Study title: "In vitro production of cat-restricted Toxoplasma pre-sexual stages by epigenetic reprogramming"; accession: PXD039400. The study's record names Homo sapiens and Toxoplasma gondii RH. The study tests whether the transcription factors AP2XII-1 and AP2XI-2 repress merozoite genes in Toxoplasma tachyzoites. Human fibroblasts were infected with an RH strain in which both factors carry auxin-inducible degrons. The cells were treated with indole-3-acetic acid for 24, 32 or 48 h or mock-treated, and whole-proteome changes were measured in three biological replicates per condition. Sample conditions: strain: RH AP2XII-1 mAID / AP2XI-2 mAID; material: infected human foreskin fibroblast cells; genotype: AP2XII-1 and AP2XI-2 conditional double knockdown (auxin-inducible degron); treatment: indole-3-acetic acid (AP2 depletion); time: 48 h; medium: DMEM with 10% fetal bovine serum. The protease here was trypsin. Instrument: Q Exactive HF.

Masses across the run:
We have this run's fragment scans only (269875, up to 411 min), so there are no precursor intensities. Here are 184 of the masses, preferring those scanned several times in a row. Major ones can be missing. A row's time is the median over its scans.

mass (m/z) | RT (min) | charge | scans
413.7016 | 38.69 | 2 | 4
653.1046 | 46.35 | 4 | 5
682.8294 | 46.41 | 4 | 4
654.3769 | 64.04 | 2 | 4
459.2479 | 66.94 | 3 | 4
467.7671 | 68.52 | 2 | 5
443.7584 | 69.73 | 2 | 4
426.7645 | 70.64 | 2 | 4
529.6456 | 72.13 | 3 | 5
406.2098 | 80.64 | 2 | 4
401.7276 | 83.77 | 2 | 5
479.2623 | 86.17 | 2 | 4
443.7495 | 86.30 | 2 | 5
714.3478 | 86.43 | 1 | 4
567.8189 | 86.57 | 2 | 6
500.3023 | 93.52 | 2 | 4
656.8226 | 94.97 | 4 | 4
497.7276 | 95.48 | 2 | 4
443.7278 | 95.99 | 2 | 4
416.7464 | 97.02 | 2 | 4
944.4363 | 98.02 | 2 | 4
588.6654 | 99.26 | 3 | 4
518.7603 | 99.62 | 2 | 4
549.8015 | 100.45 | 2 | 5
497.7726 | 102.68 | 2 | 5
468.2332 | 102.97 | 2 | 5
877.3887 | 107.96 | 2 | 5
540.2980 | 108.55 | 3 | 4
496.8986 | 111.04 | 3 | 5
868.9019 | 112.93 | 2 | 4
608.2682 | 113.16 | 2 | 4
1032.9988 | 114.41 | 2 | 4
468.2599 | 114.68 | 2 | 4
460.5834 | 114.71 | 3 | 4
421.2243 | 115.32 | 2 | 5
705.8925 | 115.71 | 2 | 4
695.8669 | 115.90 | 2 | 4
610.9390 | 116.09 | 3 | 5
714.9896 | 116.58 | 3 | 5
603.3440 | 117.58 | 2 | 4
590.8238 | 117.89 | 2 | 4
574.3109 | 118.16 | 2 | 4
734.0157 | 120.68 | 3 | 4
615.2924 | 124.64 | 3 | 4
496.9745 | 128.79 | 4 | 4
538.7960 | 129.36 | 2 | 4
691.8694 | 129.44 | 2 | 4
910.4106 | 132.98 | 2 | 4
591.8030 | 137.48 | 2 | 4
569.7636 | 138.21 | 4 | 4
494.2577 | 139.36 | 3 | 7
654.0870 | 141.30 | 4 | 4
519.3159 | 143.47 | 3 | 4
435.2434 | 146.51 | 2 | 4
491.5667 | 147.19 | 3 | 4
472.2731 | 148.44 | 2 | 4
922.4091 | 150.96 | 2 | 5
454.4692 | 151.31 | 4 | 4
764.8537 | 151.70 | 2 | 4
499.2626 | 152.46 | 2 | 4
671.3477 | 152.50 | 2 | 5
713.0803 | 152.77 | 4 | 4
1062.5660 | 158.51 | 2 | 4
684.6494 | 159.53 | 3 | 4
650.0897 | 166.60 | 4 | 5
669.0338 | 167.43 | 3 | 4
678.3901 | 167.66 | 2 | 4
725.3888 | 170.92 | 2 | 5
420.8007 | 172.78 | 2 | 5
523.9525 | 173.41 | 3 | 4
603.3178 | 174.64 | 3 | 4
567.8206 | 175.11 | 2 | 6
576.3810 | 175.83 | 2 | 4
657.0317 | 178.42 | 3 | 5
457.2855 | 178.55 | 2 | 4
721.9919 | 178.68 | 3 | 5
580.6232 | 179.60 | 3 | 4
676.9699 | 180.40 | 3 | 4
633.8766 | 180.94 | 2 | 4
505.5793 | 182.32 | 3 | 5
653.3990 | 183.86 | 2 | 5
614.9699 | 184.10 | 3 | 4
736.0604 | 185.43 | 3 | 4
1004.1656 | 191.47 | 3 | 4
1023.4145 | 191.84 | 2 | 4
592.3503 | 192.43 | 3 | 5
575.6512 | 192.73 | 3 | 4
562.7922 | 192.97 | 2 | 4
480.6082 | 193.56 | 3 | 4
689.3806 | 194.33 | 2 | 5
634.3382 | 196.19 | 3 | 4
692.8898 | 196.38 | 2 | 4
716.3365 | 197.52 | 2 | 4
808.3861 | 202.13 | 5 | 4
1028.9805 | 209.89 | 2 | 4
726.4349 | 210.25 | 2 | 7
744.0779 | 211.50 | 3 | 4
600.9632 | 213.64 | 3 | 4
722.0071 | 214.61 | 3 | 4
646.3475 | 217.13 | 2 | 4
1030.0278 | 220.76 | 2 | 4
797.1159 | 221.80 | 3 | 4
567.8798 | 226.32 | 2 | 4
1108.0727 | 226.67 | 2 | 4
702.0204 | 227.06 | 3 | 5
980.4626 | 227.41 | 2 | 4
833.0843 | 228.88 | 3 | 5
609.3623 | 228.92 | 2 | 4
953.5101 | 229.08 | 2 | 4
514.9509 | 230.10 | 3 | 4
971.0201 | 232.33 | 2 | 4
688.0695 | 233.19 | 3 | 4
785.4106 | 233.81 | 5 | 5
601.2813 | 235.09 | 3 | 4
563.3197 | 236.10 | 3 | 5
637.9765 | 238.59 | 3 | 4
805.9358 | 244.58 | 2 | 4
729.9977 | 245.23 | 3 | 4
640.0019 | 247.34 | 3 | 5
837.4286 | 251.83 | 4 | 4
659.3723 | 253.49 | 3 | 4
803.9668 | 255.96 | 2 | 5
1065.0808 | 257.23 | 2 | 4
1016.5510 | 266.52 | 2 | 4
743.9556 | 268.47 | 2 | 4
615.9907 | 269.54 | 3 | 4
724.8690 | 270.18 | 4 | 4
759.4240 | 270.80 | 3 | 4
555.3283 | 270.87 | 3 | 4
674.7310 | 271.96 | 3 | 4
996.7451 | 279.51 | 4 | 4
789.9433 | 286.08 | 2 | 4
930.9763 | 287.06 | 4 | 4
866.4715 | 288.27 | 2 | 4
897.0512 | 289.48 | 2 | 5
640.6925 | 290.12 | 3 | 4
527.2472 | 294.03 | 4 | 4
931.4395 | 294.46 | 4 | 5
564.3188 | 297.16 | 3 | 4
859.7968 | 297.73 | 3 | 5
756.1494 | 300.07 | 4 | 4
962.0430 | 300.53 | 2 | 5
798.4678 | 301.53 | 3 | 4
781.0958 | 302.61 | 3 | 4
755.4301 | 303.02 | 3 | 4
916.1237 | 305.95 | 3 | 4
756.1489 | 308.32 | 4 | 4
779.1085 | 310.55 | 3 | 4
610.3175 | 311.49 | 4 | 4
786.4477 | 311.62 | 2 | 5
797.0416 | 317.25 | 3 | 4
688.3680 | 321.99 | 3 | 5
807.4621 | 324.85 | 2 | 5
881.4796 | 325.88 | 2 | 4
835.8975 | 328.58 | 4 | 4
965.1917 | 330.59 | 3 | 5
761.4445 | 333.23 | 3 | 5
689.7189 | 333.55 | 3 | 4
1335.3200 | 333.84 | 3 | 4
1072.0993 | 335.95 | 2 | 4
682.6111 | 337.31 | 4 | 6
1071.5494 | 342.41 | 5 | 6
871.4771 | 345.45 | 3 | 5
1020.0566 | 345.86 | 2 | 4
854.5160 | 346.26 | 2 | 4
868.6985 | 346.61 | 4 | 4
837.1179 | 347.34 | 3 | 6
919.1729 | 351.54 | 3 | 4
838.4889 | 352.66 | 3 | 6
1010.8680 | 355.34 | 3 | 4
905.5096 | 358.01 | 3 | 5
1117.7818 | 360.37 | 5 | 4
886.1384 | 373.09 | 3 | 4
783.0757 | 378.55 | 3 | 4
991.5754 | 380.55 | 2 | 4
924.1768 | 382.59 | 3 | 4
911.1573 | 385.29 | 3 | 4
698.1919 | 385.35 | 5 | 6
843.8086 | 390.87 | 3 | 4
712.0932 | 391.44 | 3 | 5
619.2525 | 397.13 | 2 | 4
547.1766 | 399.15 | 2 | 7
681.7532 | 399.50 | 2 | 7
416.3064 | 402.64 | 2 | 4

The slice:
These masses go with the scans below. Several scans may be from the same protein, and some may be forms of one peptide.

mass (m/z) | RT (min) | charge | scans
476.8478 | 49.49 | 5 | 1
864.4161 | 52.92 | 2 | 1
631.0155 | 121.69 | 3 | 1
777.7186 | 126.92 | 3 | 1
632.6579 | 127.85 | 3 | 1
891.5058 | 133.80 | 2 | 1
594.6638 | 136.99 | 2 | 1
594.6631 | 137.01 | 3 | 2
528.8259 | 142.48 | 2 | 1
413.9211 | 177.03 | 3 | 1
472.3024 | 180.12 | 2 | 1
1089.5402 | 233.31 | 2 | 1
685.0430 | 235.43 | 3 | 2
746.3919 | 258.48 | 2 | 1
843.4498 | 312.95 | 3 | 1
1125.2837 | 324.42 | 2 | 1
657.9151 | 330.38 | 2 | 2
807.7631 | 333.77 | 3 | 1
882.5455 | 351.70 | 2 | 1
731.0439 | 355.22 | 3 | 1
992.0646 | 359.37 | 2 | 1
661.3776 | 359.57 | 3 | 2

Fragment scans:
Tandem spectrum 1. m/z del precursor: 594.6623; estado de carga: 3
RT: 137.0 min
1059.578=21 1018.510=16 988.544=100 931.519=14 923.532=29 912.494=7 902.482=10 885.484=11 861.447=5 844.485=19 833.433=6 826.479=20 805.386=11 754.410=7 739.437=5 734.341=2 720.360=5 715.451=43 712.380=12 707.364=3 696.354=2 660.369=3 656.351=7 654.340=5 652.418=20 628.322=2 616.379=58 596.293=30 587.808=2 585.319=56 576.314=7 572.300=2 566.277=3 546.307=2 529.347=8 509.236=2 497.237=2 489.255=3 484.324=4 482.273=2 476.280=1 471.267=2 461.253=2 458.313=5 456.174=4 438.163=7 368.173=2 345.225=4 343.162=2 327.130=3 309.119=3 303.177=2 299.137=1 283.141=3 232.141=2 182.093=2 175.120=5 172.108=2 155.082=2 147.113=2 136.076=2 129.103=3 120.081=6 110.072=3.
Top candidate: NQKPPFFPSSPAVLPR, probability 90%
From: Non-specific serine/threonine protein kinase (TGRH88_082760, A0A7J6K7J5, Toxoplasma gondii)
Labelled peaks:
120.081 immonium F
175.120 y1
484.324 y4
652.418 y6
712.380 b6
739.437 y7
826.479 y8
923.532 y9

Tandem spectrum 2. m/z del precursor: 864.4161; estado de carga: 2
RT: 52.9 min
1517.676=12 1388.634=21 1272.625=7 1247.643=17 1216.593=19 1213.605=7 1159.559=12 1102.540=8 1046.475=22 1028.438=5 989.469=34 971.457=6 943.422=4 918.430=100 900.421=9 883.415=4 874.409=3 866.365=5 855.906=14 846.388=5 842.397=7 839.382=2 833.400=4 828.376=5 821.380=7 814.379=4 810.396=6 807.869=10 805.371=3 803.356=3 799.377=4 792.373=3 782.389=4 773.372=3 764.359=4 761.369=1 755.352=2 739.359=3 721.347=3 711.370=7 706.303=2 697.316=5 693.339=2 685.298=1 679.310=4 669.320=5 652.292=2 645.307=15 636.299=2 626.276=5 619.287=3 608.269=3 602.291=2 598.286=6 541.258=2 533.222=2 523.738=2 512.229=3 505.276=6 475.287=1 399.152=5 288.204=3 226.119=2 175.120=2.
Top candidate: LPEGDGGLAPGGSDASTAR, probability 99%
From: Non-specific serine/threonine protein kinase (TGRH88_082760, A0A7J6K7J5, Toxoplasma gondii)
Labelled peaks:
175.120 y1
226.119 APG internal
399.152 PEGD internal
505.276 y5
512.229 b5
602.291 y6-18
608.269 b7-18
626.276 b7
711.370 a8
721.347 b8-18
739.359 b8
764.359 y8
803.356 y9-18
807.869 y18(2+)
810.396 b9
821.380 y9
855.906 precursor-17(2+)
900.421 y10-18
918.430 y10
971.457 y11-18
989.469 y11
1102.540 y12
1159.559 y13
1216.593 y14
1388.634 y16
1517.676 y17

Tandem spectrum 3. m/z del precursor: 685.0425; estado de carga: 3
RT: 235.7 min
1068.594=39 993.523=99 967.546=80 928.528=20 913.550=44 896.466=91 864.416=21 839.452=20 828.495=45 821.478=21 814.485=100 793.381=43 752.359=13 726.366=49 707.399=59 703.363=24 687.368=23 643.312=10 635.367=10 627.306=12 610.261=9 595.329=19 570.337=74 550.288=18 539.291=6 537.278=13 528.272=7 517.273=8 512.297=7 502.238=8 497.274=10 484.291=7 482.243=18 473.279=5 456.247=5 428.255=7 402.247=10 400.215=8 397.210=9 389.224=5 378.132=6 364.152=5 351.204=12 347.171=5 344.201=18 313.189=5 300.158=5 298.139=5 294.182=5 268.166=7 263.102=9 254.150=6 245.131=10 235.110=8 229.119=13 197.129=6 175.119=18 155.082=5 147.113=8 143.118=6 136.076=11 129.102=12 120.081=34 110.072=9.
Top candidate: EAVEVVASSLTFLHPANLR, probability 98%
From: Non-specific serine/threonine protein kinase (TGRH88_082760, A0A7J6K7J5, Toxoplasma gondii)
Labelled peaks:
110.072 immonium H
120.081 immonium F
175.119 y1
300.158 b3
402.247 y3
456.247 y4-17
473.279 y4
528.272 b5
570.337 y5
707.399 y6
967.546 y8
1068.594 y9

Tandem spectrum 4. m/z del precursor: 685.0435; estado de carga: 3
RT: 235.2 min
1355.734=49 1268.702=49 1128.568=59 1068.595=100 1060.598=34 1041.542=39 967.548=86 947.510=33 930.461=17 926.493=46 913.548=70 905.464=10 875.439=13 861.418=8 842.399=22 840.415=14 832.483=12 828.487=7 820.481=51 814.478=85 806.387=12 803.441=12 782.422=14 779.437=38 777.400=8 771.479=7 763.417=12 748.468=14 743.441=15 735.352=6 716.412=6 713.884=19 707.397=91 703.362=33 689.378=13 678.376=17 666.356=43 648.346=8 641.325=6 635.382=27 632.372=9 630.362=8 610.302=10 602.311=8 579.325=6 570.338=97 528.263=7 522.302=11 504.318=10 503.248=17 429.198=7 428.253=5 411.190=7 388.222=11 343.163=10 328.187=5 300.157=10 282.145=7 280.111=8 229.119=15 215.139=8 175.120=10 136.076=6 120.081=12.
The same precursor as scan 3. The peaks in common include scan 3's b3, b5, y1, y5, y6, y8 and y9.
Top candidate: EAVEVVASSLTFLHPANLR, probability 98%
From: Non-specific serine/threonine protein kinase (TGRH88_082760, A0A7J6K7J5, Toxoplasma gondii)
Labelled peaks:
120.081 immonium F
175.120 y1
215.139 LT internal
282.145 b3-18
300.157 b3
328.187 VEV internal
411.190 b4-18
429.198 b4
528.263 b5
570.338 y5
678.376 y12(2+)
707.397 y6
713.884 y13(2+)
763.417 y14(2+)
803.441 y7-17
820.481 y7
967.548 y8
1068.595 y9
1268.702 y11
1355.734 y12
Probably mixed in: LDNLVAILDINR, 2+, precursor 684.90. Ions: b2 229.119, b3 343.163, y5 630.362, y6 743.441, y7 814.478, y8 913.548

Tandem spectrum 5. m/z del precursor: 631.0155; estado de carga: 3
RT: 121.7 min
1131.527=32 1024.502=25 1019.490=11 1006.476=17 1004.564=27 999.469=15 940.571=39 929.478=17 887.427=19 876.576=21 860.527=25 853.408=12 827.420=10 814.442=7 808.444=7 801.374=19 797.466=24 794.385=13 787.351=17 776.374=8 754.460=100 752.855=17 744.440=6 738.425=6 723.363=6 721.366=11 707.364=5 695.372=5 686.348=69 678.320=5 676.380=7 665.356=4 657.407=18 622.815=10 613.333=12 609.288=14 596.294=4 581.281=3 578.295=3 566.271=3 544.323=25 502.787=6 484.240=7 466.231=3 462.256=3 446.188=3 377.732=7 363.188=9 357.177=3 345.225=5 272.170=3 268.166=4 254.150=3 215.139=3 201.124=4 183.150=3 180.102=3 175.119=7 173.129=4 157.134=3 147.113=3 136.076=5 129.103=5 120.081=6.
Top candidate: ETGKPPEVGELPLGVVNR, probability 90%
From: Non-specific serine/threonine protein kinase (TGRH88_082760, A0A7J6K7J5, Toxoplasma gondii)
Labelled peaks:
175.119 y1
268.166 PLG internal
377.732 y7(2+)
544.323 y5
609.288 PPEVGE internal
657.407 y6
665.356 b13-18(2+)
721.366 b7-18
738.425 y14(2+)
754.460 y7
1006.476 b10-18
1024.502 b10
Probably mixed in: LASLMELSDKDPEDAVR, 3+, precursor 630.32. Ions: y3 345.225, y6 686.348, y7 801.374, y8 929.478, y10 1131.527

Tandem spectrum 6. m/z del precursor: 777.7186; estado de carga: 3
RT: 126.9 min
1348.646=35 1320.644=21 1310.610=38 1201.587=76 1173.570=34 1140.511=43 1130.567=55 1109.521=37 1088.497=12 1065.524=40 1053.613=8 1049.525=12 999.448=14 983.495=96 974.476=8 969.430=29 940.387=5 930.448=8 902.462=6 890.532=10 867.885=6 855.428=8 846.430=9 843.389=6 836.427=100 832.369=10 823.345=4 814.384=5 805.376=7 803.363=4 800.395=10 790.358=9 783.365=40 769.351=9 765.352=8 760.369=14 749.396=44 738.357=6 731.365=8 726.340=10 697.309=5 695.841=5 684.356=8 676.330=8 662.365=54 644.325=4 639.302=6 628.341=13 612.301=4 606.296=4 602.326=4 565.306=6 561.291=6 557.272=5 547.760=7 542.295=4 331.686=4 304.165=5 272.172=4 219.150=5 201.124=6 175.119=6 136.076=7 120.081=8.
Top candidate: ISSANRPETSSAFFSSPSFVGR, probability 90%
From: Non-specific serine/threonine protein kinase (TGRH88_082760, A0A7J6K7J5, Toxoplasma gondii)
Labelled peaks:
120.081 immonium F
175.119 y1
201.124 b2
304.165 FVG internal
331.686 y6(2+)
557.272 b11-17(2+)
565.306 y5
612.301 b6-17
662.365 y6
749.396 y7
783.365 b15-17(2+)
836.427 y8
843.389 y16-17(2+)
855.428 b8
983.495 y9
1109.521 y21(2+)
1130.567 y10
1201.587 b12
1348.646 b13

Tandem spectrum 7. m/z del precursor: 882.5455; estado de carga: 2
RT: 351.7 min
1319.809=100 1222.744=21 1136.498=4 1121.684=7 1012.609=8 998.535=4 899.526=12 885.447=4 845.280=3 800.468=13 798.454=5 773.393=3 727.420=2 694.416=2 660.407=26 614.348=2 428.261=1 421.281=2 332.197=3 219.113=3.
Top candidate: FALLPPLLVSSPLQLR, probability 90%
From: Non-specific serine/threonine protein kinase (TGRH88_082760, A0A7J6K7J5, Toxoplasma gondii)
Labelled peaks:
219.113 b2
332.197 b3
421.281 LLPP internal
660.407 y12(2+)
800.468 y7
899.526 y8
1012.609 y9
1222.744 y11
1319.809 y12

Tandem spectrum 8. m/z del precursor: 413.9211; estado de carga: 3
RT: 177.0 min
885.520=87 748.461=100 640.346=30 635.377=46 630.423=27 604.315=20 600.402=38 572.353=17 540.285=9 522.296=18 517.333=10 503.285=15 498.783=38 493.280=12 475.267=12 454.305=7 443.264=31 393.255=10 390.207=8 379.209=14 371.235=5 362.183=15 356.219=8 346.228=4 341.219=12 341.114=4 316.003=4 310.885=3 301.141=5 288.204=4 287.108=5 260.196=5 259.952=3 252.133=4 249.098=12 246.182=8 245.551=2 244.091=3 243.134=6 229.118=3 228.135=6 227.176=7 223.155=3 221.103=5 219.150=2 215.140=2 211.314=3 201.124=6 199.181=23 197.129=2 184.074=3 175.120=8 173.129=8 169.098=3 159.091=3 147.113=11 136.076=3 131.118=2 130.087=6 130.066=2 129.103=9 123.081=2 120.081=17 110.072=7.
Top candidate: LLQHLLEFVK, probability 99%
From: Non-specific serine/threonine protein kinase (TGRH88_082760, A0A7J6K7J5, Toxoplasma gondii)
Labelled peaks:
110.072 immonium H
120.081 immonium F
129.103 y1-18
130.087 y1-17
147.113 y1
197.129 y3(2+)
199.181 a2
215.140 LE-28 internal
227.176 b2
243.134 LE internal
246.182 y2
356.219 LLE internal
379.209 LQH internal
390.207 LEF internal
393.255 y3
443.264 y7(2+)
475.267 b4-17
493.280 HLLE internal
498.783 y8-17(2+)
503.285 LLEF internal
522.296 y4
635.377 y5
748.461 y6
885.520 y7

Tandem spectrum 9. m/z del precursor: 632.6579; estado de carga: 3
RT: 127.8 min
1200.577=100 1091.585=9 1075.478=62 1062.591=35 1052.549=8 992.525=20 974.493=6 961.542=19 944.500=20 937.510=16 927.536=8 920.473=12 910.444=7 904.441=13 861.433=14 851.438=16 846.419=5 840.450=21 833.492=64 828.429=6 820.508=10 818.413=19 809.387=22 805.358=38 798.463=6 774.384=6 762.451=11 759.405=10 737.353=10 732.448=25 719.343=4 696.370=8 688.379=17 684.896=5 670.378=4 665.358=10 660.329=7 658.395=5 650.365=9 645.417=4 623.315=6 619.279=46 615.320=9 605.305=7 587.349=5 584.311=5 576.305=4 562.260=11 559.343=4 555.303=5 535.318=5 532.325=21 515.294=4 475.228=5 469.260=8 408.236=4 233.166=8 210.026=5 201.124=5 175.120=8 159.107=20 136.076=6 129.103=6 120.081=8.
Top candidate: LFGLQHPAQVWGSGGEGR, probability 90%
From: Non-specific serine/threonine protein kinase (TGRH88_082760, A0A7J6K7J5, Toxoplasma gondii)
Labelled peaks:
120.081 immonium F
175.120 y1
233.166 a2
475.228 y5
562.260 y6
619.279 y7
696.370 b6
805.358 y8
809.387 y16-18(2+)
818.413 y16(2+)
861.433 b17(2+)
904.441 y9
992.525 b9
1091.585 b10
1200.577 y12
Probably mixed in: VTTQTSLPLFR, 2+, precursor 631.86. Ions: b2 201.124, y4 532.325, y7 833.492, y8 961.542, y9 1062.591

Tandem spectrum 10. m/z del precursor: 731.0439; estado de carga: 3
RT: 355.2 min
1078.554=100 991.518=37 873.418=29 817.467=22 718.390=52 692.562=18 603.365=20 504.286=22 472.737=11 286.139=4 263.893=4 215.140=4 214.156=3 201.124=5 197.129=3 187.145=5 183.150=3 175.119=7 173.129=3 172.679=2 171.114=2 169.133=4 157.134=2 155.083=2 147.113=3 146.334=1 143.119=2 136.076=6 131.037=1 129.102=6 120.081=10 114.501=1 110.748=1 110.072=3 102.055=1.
Top candidate: QILC(+57.02)DELAAVSSSVDALMLR, probability 90%
From: Non-specific serine/threonine protein kinase (TGRH88_082760, A0A7J6K7J5, Toxoplasma gondii)
Labelled peaks:
102.055 immonium E
143.119 AV-28 internal
171.114 AV internal
175.119 y1
214.156 a2
286.139 VDA internal
603.365 y5
718.390 y6
817.467 y7
991.518 y9
1078.554 y10

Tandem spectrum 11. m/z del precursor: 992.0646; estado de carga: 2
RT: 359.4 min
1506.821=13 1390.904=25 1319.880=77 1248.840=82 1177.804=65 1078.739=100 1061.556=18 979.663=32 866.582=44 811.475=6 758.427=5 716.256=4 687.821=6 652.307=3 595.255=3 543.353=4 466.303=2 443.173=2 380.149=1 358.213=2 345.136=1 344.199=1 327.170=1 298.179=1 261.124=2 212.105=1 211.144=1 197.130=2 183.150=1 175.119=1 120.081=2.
Top candidate: GSEASC(+57.02)AAAVVLPAALLLLR as its M+1 isotope, probability 90%
From: Non-specific serine/threonine protein kinase (TGRH88_082760, A0A7J6K7J5, Toxoplasma gondii)
Labelled peaks:
175.119 y1
183.150 LP-28 internal
211.144 LP internal
345.136 b4
466.303 PAALL internal
866.582 y8
979.663 y9
1078.739 y10
1177.804 y11
1248.840 y12
1319.880 y13
1390.904 y14

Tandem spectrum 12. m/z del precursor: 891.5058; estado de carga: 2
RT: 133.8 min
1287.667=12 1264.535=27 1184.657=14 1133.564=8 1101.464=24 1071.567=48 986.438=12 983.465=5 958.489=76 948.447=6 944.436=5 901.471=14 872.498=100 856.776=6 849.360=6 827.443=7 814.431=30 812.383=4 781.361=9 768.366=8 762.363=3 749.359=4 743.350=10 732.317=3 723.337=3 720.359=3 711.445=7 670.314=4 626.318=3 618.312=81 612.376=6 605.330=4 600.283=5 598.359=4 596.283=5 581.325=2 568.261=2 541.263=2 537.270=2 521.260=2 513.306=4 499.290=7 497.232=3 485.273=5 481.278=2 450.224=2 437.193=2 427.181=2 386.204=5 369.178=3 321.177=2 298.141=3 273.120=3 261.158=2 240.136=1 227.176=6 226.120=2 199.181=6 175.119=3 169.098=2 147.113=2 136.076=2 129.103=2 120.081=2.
Top candidate: LLVSGQLIGSPVPAESSK, probability 99%
From: Non-specific serine/threonine protein kinase (TGRH88_082760, A0A7J6K7J5, Toxoplasma gondii)
Labelled peaks:
129.103 y1-18
147.113 y1
169.098 PA internal
199.181 a2
227.176 b2
273.120 SGQ internal
298.141 PAE internal
321.177 y3
386.204 SGQL internal
450.224 y4
521.260 y5
581.325 b6-17
598.359 b6
618.312 y6
711.445 b7
814.431 y8
901.471 y9
958.489 y10
1071.567 y11
1184.657 y12

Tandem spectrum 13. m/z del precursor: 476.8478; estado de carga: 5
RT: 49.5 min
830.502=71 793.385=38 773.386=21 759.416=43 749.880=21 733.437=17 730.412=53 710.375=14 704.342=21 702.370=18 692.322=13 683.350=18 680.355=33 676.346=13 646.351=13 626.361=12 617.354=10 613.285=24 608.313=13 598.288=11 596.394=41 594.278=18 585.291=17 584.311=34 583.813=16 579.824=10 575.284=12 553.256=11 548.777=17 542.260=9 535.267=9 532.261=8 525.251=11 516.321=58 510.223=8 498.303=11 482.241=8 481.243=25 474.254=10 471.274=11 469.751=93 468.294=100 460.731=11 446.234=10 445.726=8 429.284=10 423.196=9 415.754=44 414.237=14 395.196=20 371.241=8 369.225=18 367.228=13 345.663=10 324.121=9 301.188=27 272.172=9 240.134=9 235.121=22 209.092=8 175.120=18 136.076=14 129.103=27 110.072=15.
Top candidate: SSPAASEPHLSASEAQPHKPPVR, probability 90%
From: Non-specific serine/threonine protein kinase (TGRH88_082760, A0A7J6K7J5, Toxoplasma gondii)
Labelled peaks:
110.072 immonium H
175.120 y1
240.134 PAA internal
367.228 y6(2+)
371.241 y3
415.754 y7(2+)
468.294 y4
471.274 y8-17(2+)
579.824 y10(2+)
596.394 y5
702.370 y13(2+)
830.502 y7

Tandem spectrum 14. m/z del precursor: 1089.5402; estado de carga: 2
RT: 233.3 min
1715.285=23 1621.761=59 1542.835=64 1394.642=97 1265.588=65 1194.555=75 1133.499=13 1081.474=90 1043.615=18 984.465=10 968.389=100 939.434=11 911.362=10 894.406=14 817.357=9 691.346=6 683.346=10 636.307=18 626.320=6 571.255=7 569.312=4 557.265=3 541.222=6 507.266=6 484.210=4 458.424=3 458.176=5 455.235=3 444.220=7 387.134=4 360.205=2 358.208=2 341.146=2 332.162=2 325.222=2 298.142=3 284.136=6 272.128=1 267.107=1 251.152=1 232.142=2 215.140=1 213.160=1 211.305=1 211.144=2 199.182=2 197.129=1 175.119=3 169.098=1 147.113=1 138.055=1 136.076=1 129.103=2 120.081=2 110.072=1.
Top candidate: LLTNDGGIEALLGC(+57.02)DEFQGR, probability 90%
From: Non-specific serine/threonine protein kinase (TGRH88_082760, A0A7J6K7J5, Toxoplasma gondii)
Labelled peaks:
120.081 immonium F
175.119 y1
197.129 LT-18 internal
199.182 a2
215.140 LT internal
232.142 y2
507.266 y4
636.307 y5
911.362 y7
968.389 y8
1081.474 y9
1194.555 y10
1265.588 y11
1394.642 y12
1621.761 y15

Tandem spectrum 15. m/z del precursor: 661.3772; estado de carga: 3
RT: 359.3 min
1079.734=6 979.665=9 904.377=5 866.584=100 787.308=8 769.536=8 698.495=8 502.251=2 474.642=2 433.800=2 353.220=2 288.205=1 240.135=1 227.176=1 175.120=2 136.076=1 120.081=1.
Top candidate: GSEASC(+57.02)AAAVVLPAALLLLR, probability 90%
From: Non-specific serine/threonine protein kinase (TGRH88_082760, A0A7J6K7J5, Toxoplasma gondii)
Labelled peaks:
175.120 y1
227.176 LL internal
240.135 PAA internal
288.205 y2
353.220 LPAA internal
433.800 y8(2+)
698.495 y6
769.536 y7
787.308 b9-18
866.584 y8
904.377 b10
979.665 y9

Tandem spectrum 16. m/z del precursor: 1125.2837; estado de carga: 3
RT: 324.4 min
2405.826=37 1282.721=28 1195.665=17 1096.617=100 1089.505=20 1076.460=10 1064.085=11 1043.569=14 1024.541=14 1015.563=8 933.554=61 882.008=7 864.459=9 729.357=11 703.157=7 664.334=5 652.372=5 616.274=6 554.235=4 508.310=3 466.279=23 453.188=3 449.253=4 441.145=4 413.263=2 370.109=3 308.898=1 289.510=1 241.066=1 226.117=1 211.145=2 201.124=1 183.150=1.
Top candidate: SLLPFDQQLPSPSTPSPLIASVYPLASVPPPR as its M+2 isotope, probability 60%
From: Non-specific serine/threonine protein kinase (TGRH88_082760, A0A7J6K7J5, Toxoplasma gondii), if the peptide is right
Labelled peaks:
183.150 LP-28 internal
201.124 b2
211.145 LP internal
449.253 y4-17
466.279 y4
616.274 PFDQQ internal
729.357 PFDQQL internal
933.554 y9
1024.541 b9-18
1096.617 y10
1282.721 y12

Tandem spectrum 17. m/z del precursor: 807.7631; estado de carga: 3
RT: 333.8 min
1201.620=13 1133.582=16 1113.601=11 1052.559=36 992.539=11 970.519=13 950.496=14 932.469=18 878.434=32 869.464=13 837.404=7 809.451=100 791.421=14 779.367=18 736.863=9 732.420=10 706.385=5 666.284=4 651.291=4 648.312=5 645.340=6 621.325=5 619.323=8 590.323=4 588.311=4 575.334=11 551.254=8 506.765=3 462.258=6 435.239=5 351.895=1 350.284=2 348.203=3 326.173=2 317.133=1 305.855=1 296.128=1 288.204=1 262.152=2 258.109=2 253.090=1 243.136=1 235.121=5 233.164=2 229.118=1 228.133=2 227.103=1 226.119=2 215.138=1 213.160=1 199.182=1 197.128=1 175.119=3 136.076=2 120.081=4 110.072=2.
Top candidate: AGELLHDTLPQLYTHLMEAIR, probability 99%
From: Non-specific serine/threonine protein kinase (TGRH88_082760, A0A7J6K7J5, Toxoplasma gondii)
Labelled peaks:
110.072 immonium H
136.076 immonium Y
175.119 y1
258.109 b3
288.204 y2
435.239 y7(2+)
588.311 b11(2+)
619.323 y5
621.325 b6
732.420 y6
837.404 b8
869.464 y7
932.469 b9-18
950.496 b9
970.519 y8
1133.582 y9

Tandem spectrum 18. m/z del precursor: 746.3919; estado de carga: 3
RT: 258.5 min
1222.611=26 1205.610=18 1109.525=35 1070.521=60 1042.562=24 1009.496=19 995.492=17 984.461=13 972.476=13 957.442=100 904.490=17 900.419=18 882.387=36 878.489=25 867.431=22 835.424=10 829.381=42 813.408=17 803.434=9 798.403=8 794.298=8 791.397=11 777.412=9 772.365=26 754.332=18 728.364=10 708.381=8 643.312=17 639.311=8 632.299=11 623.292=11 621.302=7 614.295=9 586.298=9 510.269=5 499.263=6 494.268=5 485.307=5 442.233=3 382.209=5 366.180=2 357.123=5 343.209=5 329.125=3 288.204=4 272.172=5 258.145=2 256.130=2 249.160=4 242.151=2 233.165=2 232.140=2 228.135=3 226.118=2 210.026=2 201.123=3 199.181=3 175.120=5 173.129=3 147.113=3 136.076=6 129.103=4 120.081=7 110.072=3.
Top candidate: TVGAALNADLAAVLGAGEGQDAPR, probability 99%
From: Non-specific serine/threonine protein kinase (TGRH88_082760, A0A7J6K7J5, Toxoplasma gondii)
Labelled peaks:
173.129 a2
175.120 y1
201.123 b2
228.135 LN internal
242.151 AAV internal
258.145 b3
272.172 y2
343.209 y3
382.209 b5-18
586.298 y5
643.312 y6
772.365 y7
813.408 b9
829.381 y8
900.419 y9
957.442 y10
1070.521 y11
1222.611 y13-18

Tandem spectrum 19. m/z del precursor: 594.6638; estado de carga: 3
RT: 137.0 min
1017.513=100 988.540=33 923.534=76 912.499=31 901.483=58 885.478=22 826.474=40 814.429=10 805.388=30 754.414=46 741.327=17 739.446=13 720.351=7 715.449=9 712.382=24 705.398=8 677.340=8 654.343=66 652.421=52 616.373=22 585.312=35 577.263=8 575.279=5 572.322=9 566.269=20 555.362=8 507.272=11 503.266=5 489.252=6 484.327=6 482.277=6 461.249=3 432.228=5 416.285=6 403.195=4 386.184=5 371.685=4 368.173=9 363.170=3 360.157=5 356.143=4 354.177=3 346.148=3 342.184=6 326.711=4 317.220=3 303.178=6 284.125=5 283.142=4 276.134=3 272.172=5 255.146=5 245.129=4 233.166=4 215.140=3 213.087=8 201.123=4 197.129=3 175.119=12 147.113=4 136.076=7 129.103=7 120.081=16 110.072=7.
The same precursor as scan 1 and at about the same time. The peaks in common include that scan's b6, y1, y4, y6, y7, y8 and y9.
Top candidate: NQKPPFFPSSPAVLPR, probability 99%
From: Non-specific serine/threonine protein kinase (TGRH88_082760, A0A7J6K7J5, Toxoplasma gondii)
Labelled peaks:
120.081 immonium F
175.119 y1
255.146 y2-17
272.172 y2
326.711 y6(2+)
342.184 PPF internal
354.177 b3-17
484.327 y4
489.252 PPFF internal
555.362 y5
652.421 y6
712.382 b6
739.446 y7
826.474 y8
923.534 y9

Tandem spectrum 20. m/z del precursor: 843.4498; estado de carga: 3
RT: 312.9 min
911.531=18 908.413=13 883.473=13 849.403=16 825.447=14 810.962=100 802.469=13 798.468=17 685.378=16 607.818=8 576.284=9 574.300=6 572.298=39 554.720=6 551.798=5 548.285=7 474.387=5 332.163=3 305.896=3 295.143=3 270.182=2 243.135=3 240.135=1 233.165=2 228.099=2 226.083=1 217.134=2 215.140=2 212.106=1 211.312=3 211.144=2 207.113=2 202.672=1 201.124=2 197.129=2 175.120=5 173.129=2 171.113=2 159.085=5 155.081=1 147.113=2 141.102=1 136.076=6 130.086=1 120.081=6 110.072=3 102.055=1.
Top candidate: SASSPPAFYPPLPAYALLLPYHR, probability 90%
From: Non-specific serine/threonine protein kinase (TGRH88_082760, A0A7J6K7J5, Toxoplasma gondii)
Labelled peaks:
110.072 immonium H
120.081 immonium F
136.076 immonium Y
175.120 y1
211.144 PL internal
228.099 b3-18
332.163 PAY internal
572.298 y4
576.284 PPAFY internal
685.378 y5
798.468 y6
802.469 y14-17(2+)
810.962 y14(2+)
908.413 b9
911.531 y7

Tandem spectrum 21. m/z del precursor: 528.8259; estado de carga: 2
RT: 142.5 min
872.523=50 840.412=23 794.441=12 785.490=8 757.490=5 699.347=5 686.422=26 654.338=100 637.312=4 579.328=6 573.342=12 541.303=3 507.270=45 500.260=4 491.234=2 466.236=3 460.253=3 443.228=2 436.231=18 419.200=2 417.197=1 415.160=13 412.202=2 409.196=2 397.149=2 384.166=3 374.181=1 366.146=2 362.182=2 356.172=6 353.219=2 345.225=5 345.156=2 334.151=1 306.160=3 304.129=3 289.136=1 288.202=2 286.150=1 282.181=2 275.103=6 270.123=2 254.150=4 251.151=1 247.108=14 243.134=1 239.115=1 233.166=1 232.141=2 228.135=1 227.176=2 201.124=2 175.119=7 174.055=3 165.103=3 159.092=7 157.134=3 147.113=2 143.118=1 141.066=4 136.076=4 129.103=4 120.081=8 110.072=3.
Top candidate: ALSVLIDVAR, probability 99%
From: Non-specific serine/threonine protein kinase (TGRH88_082760, A0A7J6K7J5, Toxoplasma gondii)
Labelled peaks:
157.134 a2
175.119 y1
254.150 b3-18
345.225 y3
353.219 b4-18
443.228 y4-17
460.253 y4
573.342 y5
686.422 y6
785.490 y7
872.523 y8
Probably mixed in: GGTWFAGFGR, 2+, precursor 528.26. Ions: y2 232.141, y4 436.231, y5 507.270, y6 654.338, y7 840.412

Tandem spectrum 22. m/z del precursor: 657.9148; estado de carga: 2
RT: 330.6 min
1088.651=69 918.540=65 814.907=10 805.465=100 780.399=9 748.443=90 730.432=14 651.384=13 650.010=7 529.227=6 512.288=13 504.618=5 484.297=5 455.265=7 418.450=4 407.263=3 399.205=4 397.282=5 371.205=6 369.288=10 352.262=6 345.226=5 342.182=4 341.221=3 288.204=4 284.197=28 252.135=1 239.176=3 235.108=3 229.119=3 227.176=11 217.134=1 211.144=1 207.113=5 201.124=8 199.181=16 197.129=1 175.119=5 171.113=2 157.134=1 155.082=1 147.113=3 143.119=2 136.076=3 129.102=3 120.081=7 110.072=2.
Top candidate: LLGLLGPPFLFK, probability 99%
From: Non-specific serine/threonine protein kinase (TGRH88_082760, A0A7J6K7J5, Toxoplasma gondii)
Labelled peaks:
120.081 immonium F
129.102 y1-18
143.119 LG-28 internal
147.113 y1
155.082 GP internal
171.113 LG internal
199.181 a2
227.176 b2
252.135 GPP internal
284.197 b3
341.221 GLLG internal
342.182 PPF internal
369.288 a4
397.282 b4
399.205 GPPF internal
407.263 y3
455.265 PPFL internal
651.384 y5
748.443 y6
805.465 y7
918.540 y8
1088.651 y10

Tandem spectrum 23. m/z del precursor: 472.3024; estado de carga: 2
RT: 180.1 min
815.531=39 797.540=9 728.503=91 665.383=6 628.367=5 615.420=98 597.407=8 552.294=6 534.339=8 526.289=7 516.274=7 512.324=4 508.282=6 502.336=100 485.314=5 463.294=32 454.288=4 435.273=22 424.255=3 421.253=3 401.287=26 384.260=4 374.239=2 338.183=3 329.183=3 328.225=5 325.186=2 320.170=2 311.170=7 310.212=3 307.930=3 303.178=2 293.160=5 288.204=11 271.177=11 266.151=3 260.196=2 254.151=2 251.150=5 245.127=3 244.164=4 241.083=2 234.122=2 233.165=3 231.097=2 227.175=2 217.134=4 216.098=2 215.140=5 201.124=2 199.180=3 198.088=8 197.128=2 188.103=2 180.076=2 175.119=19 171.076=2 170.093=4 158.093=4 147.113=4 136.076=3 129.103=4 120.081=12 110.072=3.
Top candidate: QSLLTLLR, probability 99%
From: Non-specific serine/threonine protein kinase (TGRH88_082760, A0A7J6K7J5, Toxoplasma gondii)
Labelled peaks:
158.093 y1-17
175.119 y1
188.103 a2
197.128 LT-18 internal
198.088 b2-18
199.180 LL-28 internal
201.124 SL internal
215.140 LT internal
216.098 b2
227.175 LL internal
271.177 y2-17
288.204 y2
310.212 LLT-18 internal
311.170 b3-18
328.225 LLT internal
329.183 b3
384.260 y3-17
401.287 y3
424.255 b4-18
463.294 precursor-18(2+)
485.314 y4-17
502.336 y4
526.289 b5-17
597.407 y5-18
615.420 y5
728.503 y6
815.531 y7

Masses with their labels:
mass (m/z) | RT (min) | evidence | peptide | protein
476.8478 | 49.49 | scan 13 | SSPAASEPHLSASEAQPHKPPVR | Non-specific serine/threonine protein kinase (A0A7J6K7J5)
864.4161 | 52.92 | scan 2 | LPEGDGGLAPGGSDASTAR | Non-specific serine/threonine protein kinase (A0A7J6K7J5)
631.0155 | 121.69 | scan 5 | ETGKPPEVGELPLGVVNR | Non-specific serine/threonine protein kinase (A0A7J6K7J5)
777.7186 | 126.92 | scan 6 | ISSANRPETSSAFFSSPSFVGR | Non-specific serine/threonine protein kinase (A0A7J6K7J5)
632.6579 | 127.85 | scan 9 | LFGLQHPAQVWGSGGEGR | Non-specific serine/threonine protein kinase (A0A7J6K7J5)
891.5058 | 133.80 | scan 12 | LLVSGQLIGSPVPAESSK | Non-specific serine/threonine protein kinase (A0A7J6K7J5)
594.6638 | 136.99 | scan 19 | NQKPPFFPSSPAVLPR | Non-specific serine/threonine protein kinase (A0A7J6K7J5)
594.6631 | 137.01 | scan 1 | NQKPPFFPSSPAVLPR | Non-specific serine/threonine protein kinase (A0A7J6K7J5)
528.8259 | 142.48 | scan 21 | ALSVLIDVAR | Non-specific serine/threonine protein kinase (A0A7J6K7J5)
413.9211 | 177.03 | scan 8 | LLQHLLEFVK | Non-specific serine/threonine protein kinase (A0A7J6K7J5)
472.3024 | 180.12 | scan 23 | QSLLTLLR | Non-specific serine/threonine protein kinase (A0A7J6K7J5)
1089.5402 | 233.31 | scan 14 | LLTNDGGIEALLGC(+57.02)DEFQGR | Non-specific serine/threonine protein kinase (A0A7J6K7J5)
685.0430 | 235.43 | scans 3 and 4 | EAVEVVASSLTFLHPANLR | Non-specific serine/threonine protein kinase (A0A7J6K7J5)
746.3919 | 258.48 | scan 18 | TVGAALNADLAAVLGAGEGQDAPR | Non-specific serine/threonine protein kinase (A0A7J6K7J5)
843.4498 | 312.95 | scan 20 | SASSPPAFYPPLPAYALLLPYHR | Non-specific serine/threonine protein kinase (A0A7J6K7J5)
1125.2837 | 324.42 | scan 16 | SLLPFDQQLPSPSTPSPLIASVYPLASVPPPR as its M+2 isotope (uncertain) | Non-specific serine/threonine protein kinase (A0A7J6K7J5), if the peptide is right
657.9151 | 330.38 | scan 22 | LLGLLGPPFLFK | Non-specific serine/threonine protein kinase (A0A7J6K7J5)
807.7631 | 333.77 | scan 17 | AGELLHDTLPQLYTHLMEAIR | Non-specific serine/threonine protein kinase (A0A7J6K7J5)
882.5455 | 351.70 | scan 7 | FALLPPLLVSSPLQLR | Non-specific serine/threonine protein kinase (A0A7J6K7J5)
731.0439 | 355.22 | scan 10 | QILC(+57.02)DELAAVSSSVDALMLR | Non-specific serine/threonine protein kinase (A0A7J6K7J5)
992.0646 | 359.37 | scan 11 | GSEASC(+57.02)AAAVVLPAALLLLR as its M+1 isotope | Non-specific serine/threonine protein kinase (A0A7J6K7J5)
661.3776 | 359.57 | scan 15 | GSEASC(+57.02)AAAVVLPAALLLLR | Non-specific serine/threonine protein kinase (A0A7J6K7J5)

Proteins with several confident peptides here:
- Scans 1, 2, 3, 4, 5, 6, 7, 8, 9, 10, 11, 12, 13, 14, 15, 17, 18, 19, 20, 21, 22 and 23: 19 peptides of Non-specific serine/threonine protein kinase (TGRH88_082760, A0A7J6K7J5, Toxoplasma gondii). These scans cover residues 242-264, 357-376, 392-399, 538-606, 614-631, 676-685, 799-810, 837-856, 888-930, 1148-1170, 1312-1329, 1577-1595, 1652-1685 and 1827-1846 of its 8429 residues. Scan 16 may belong here too.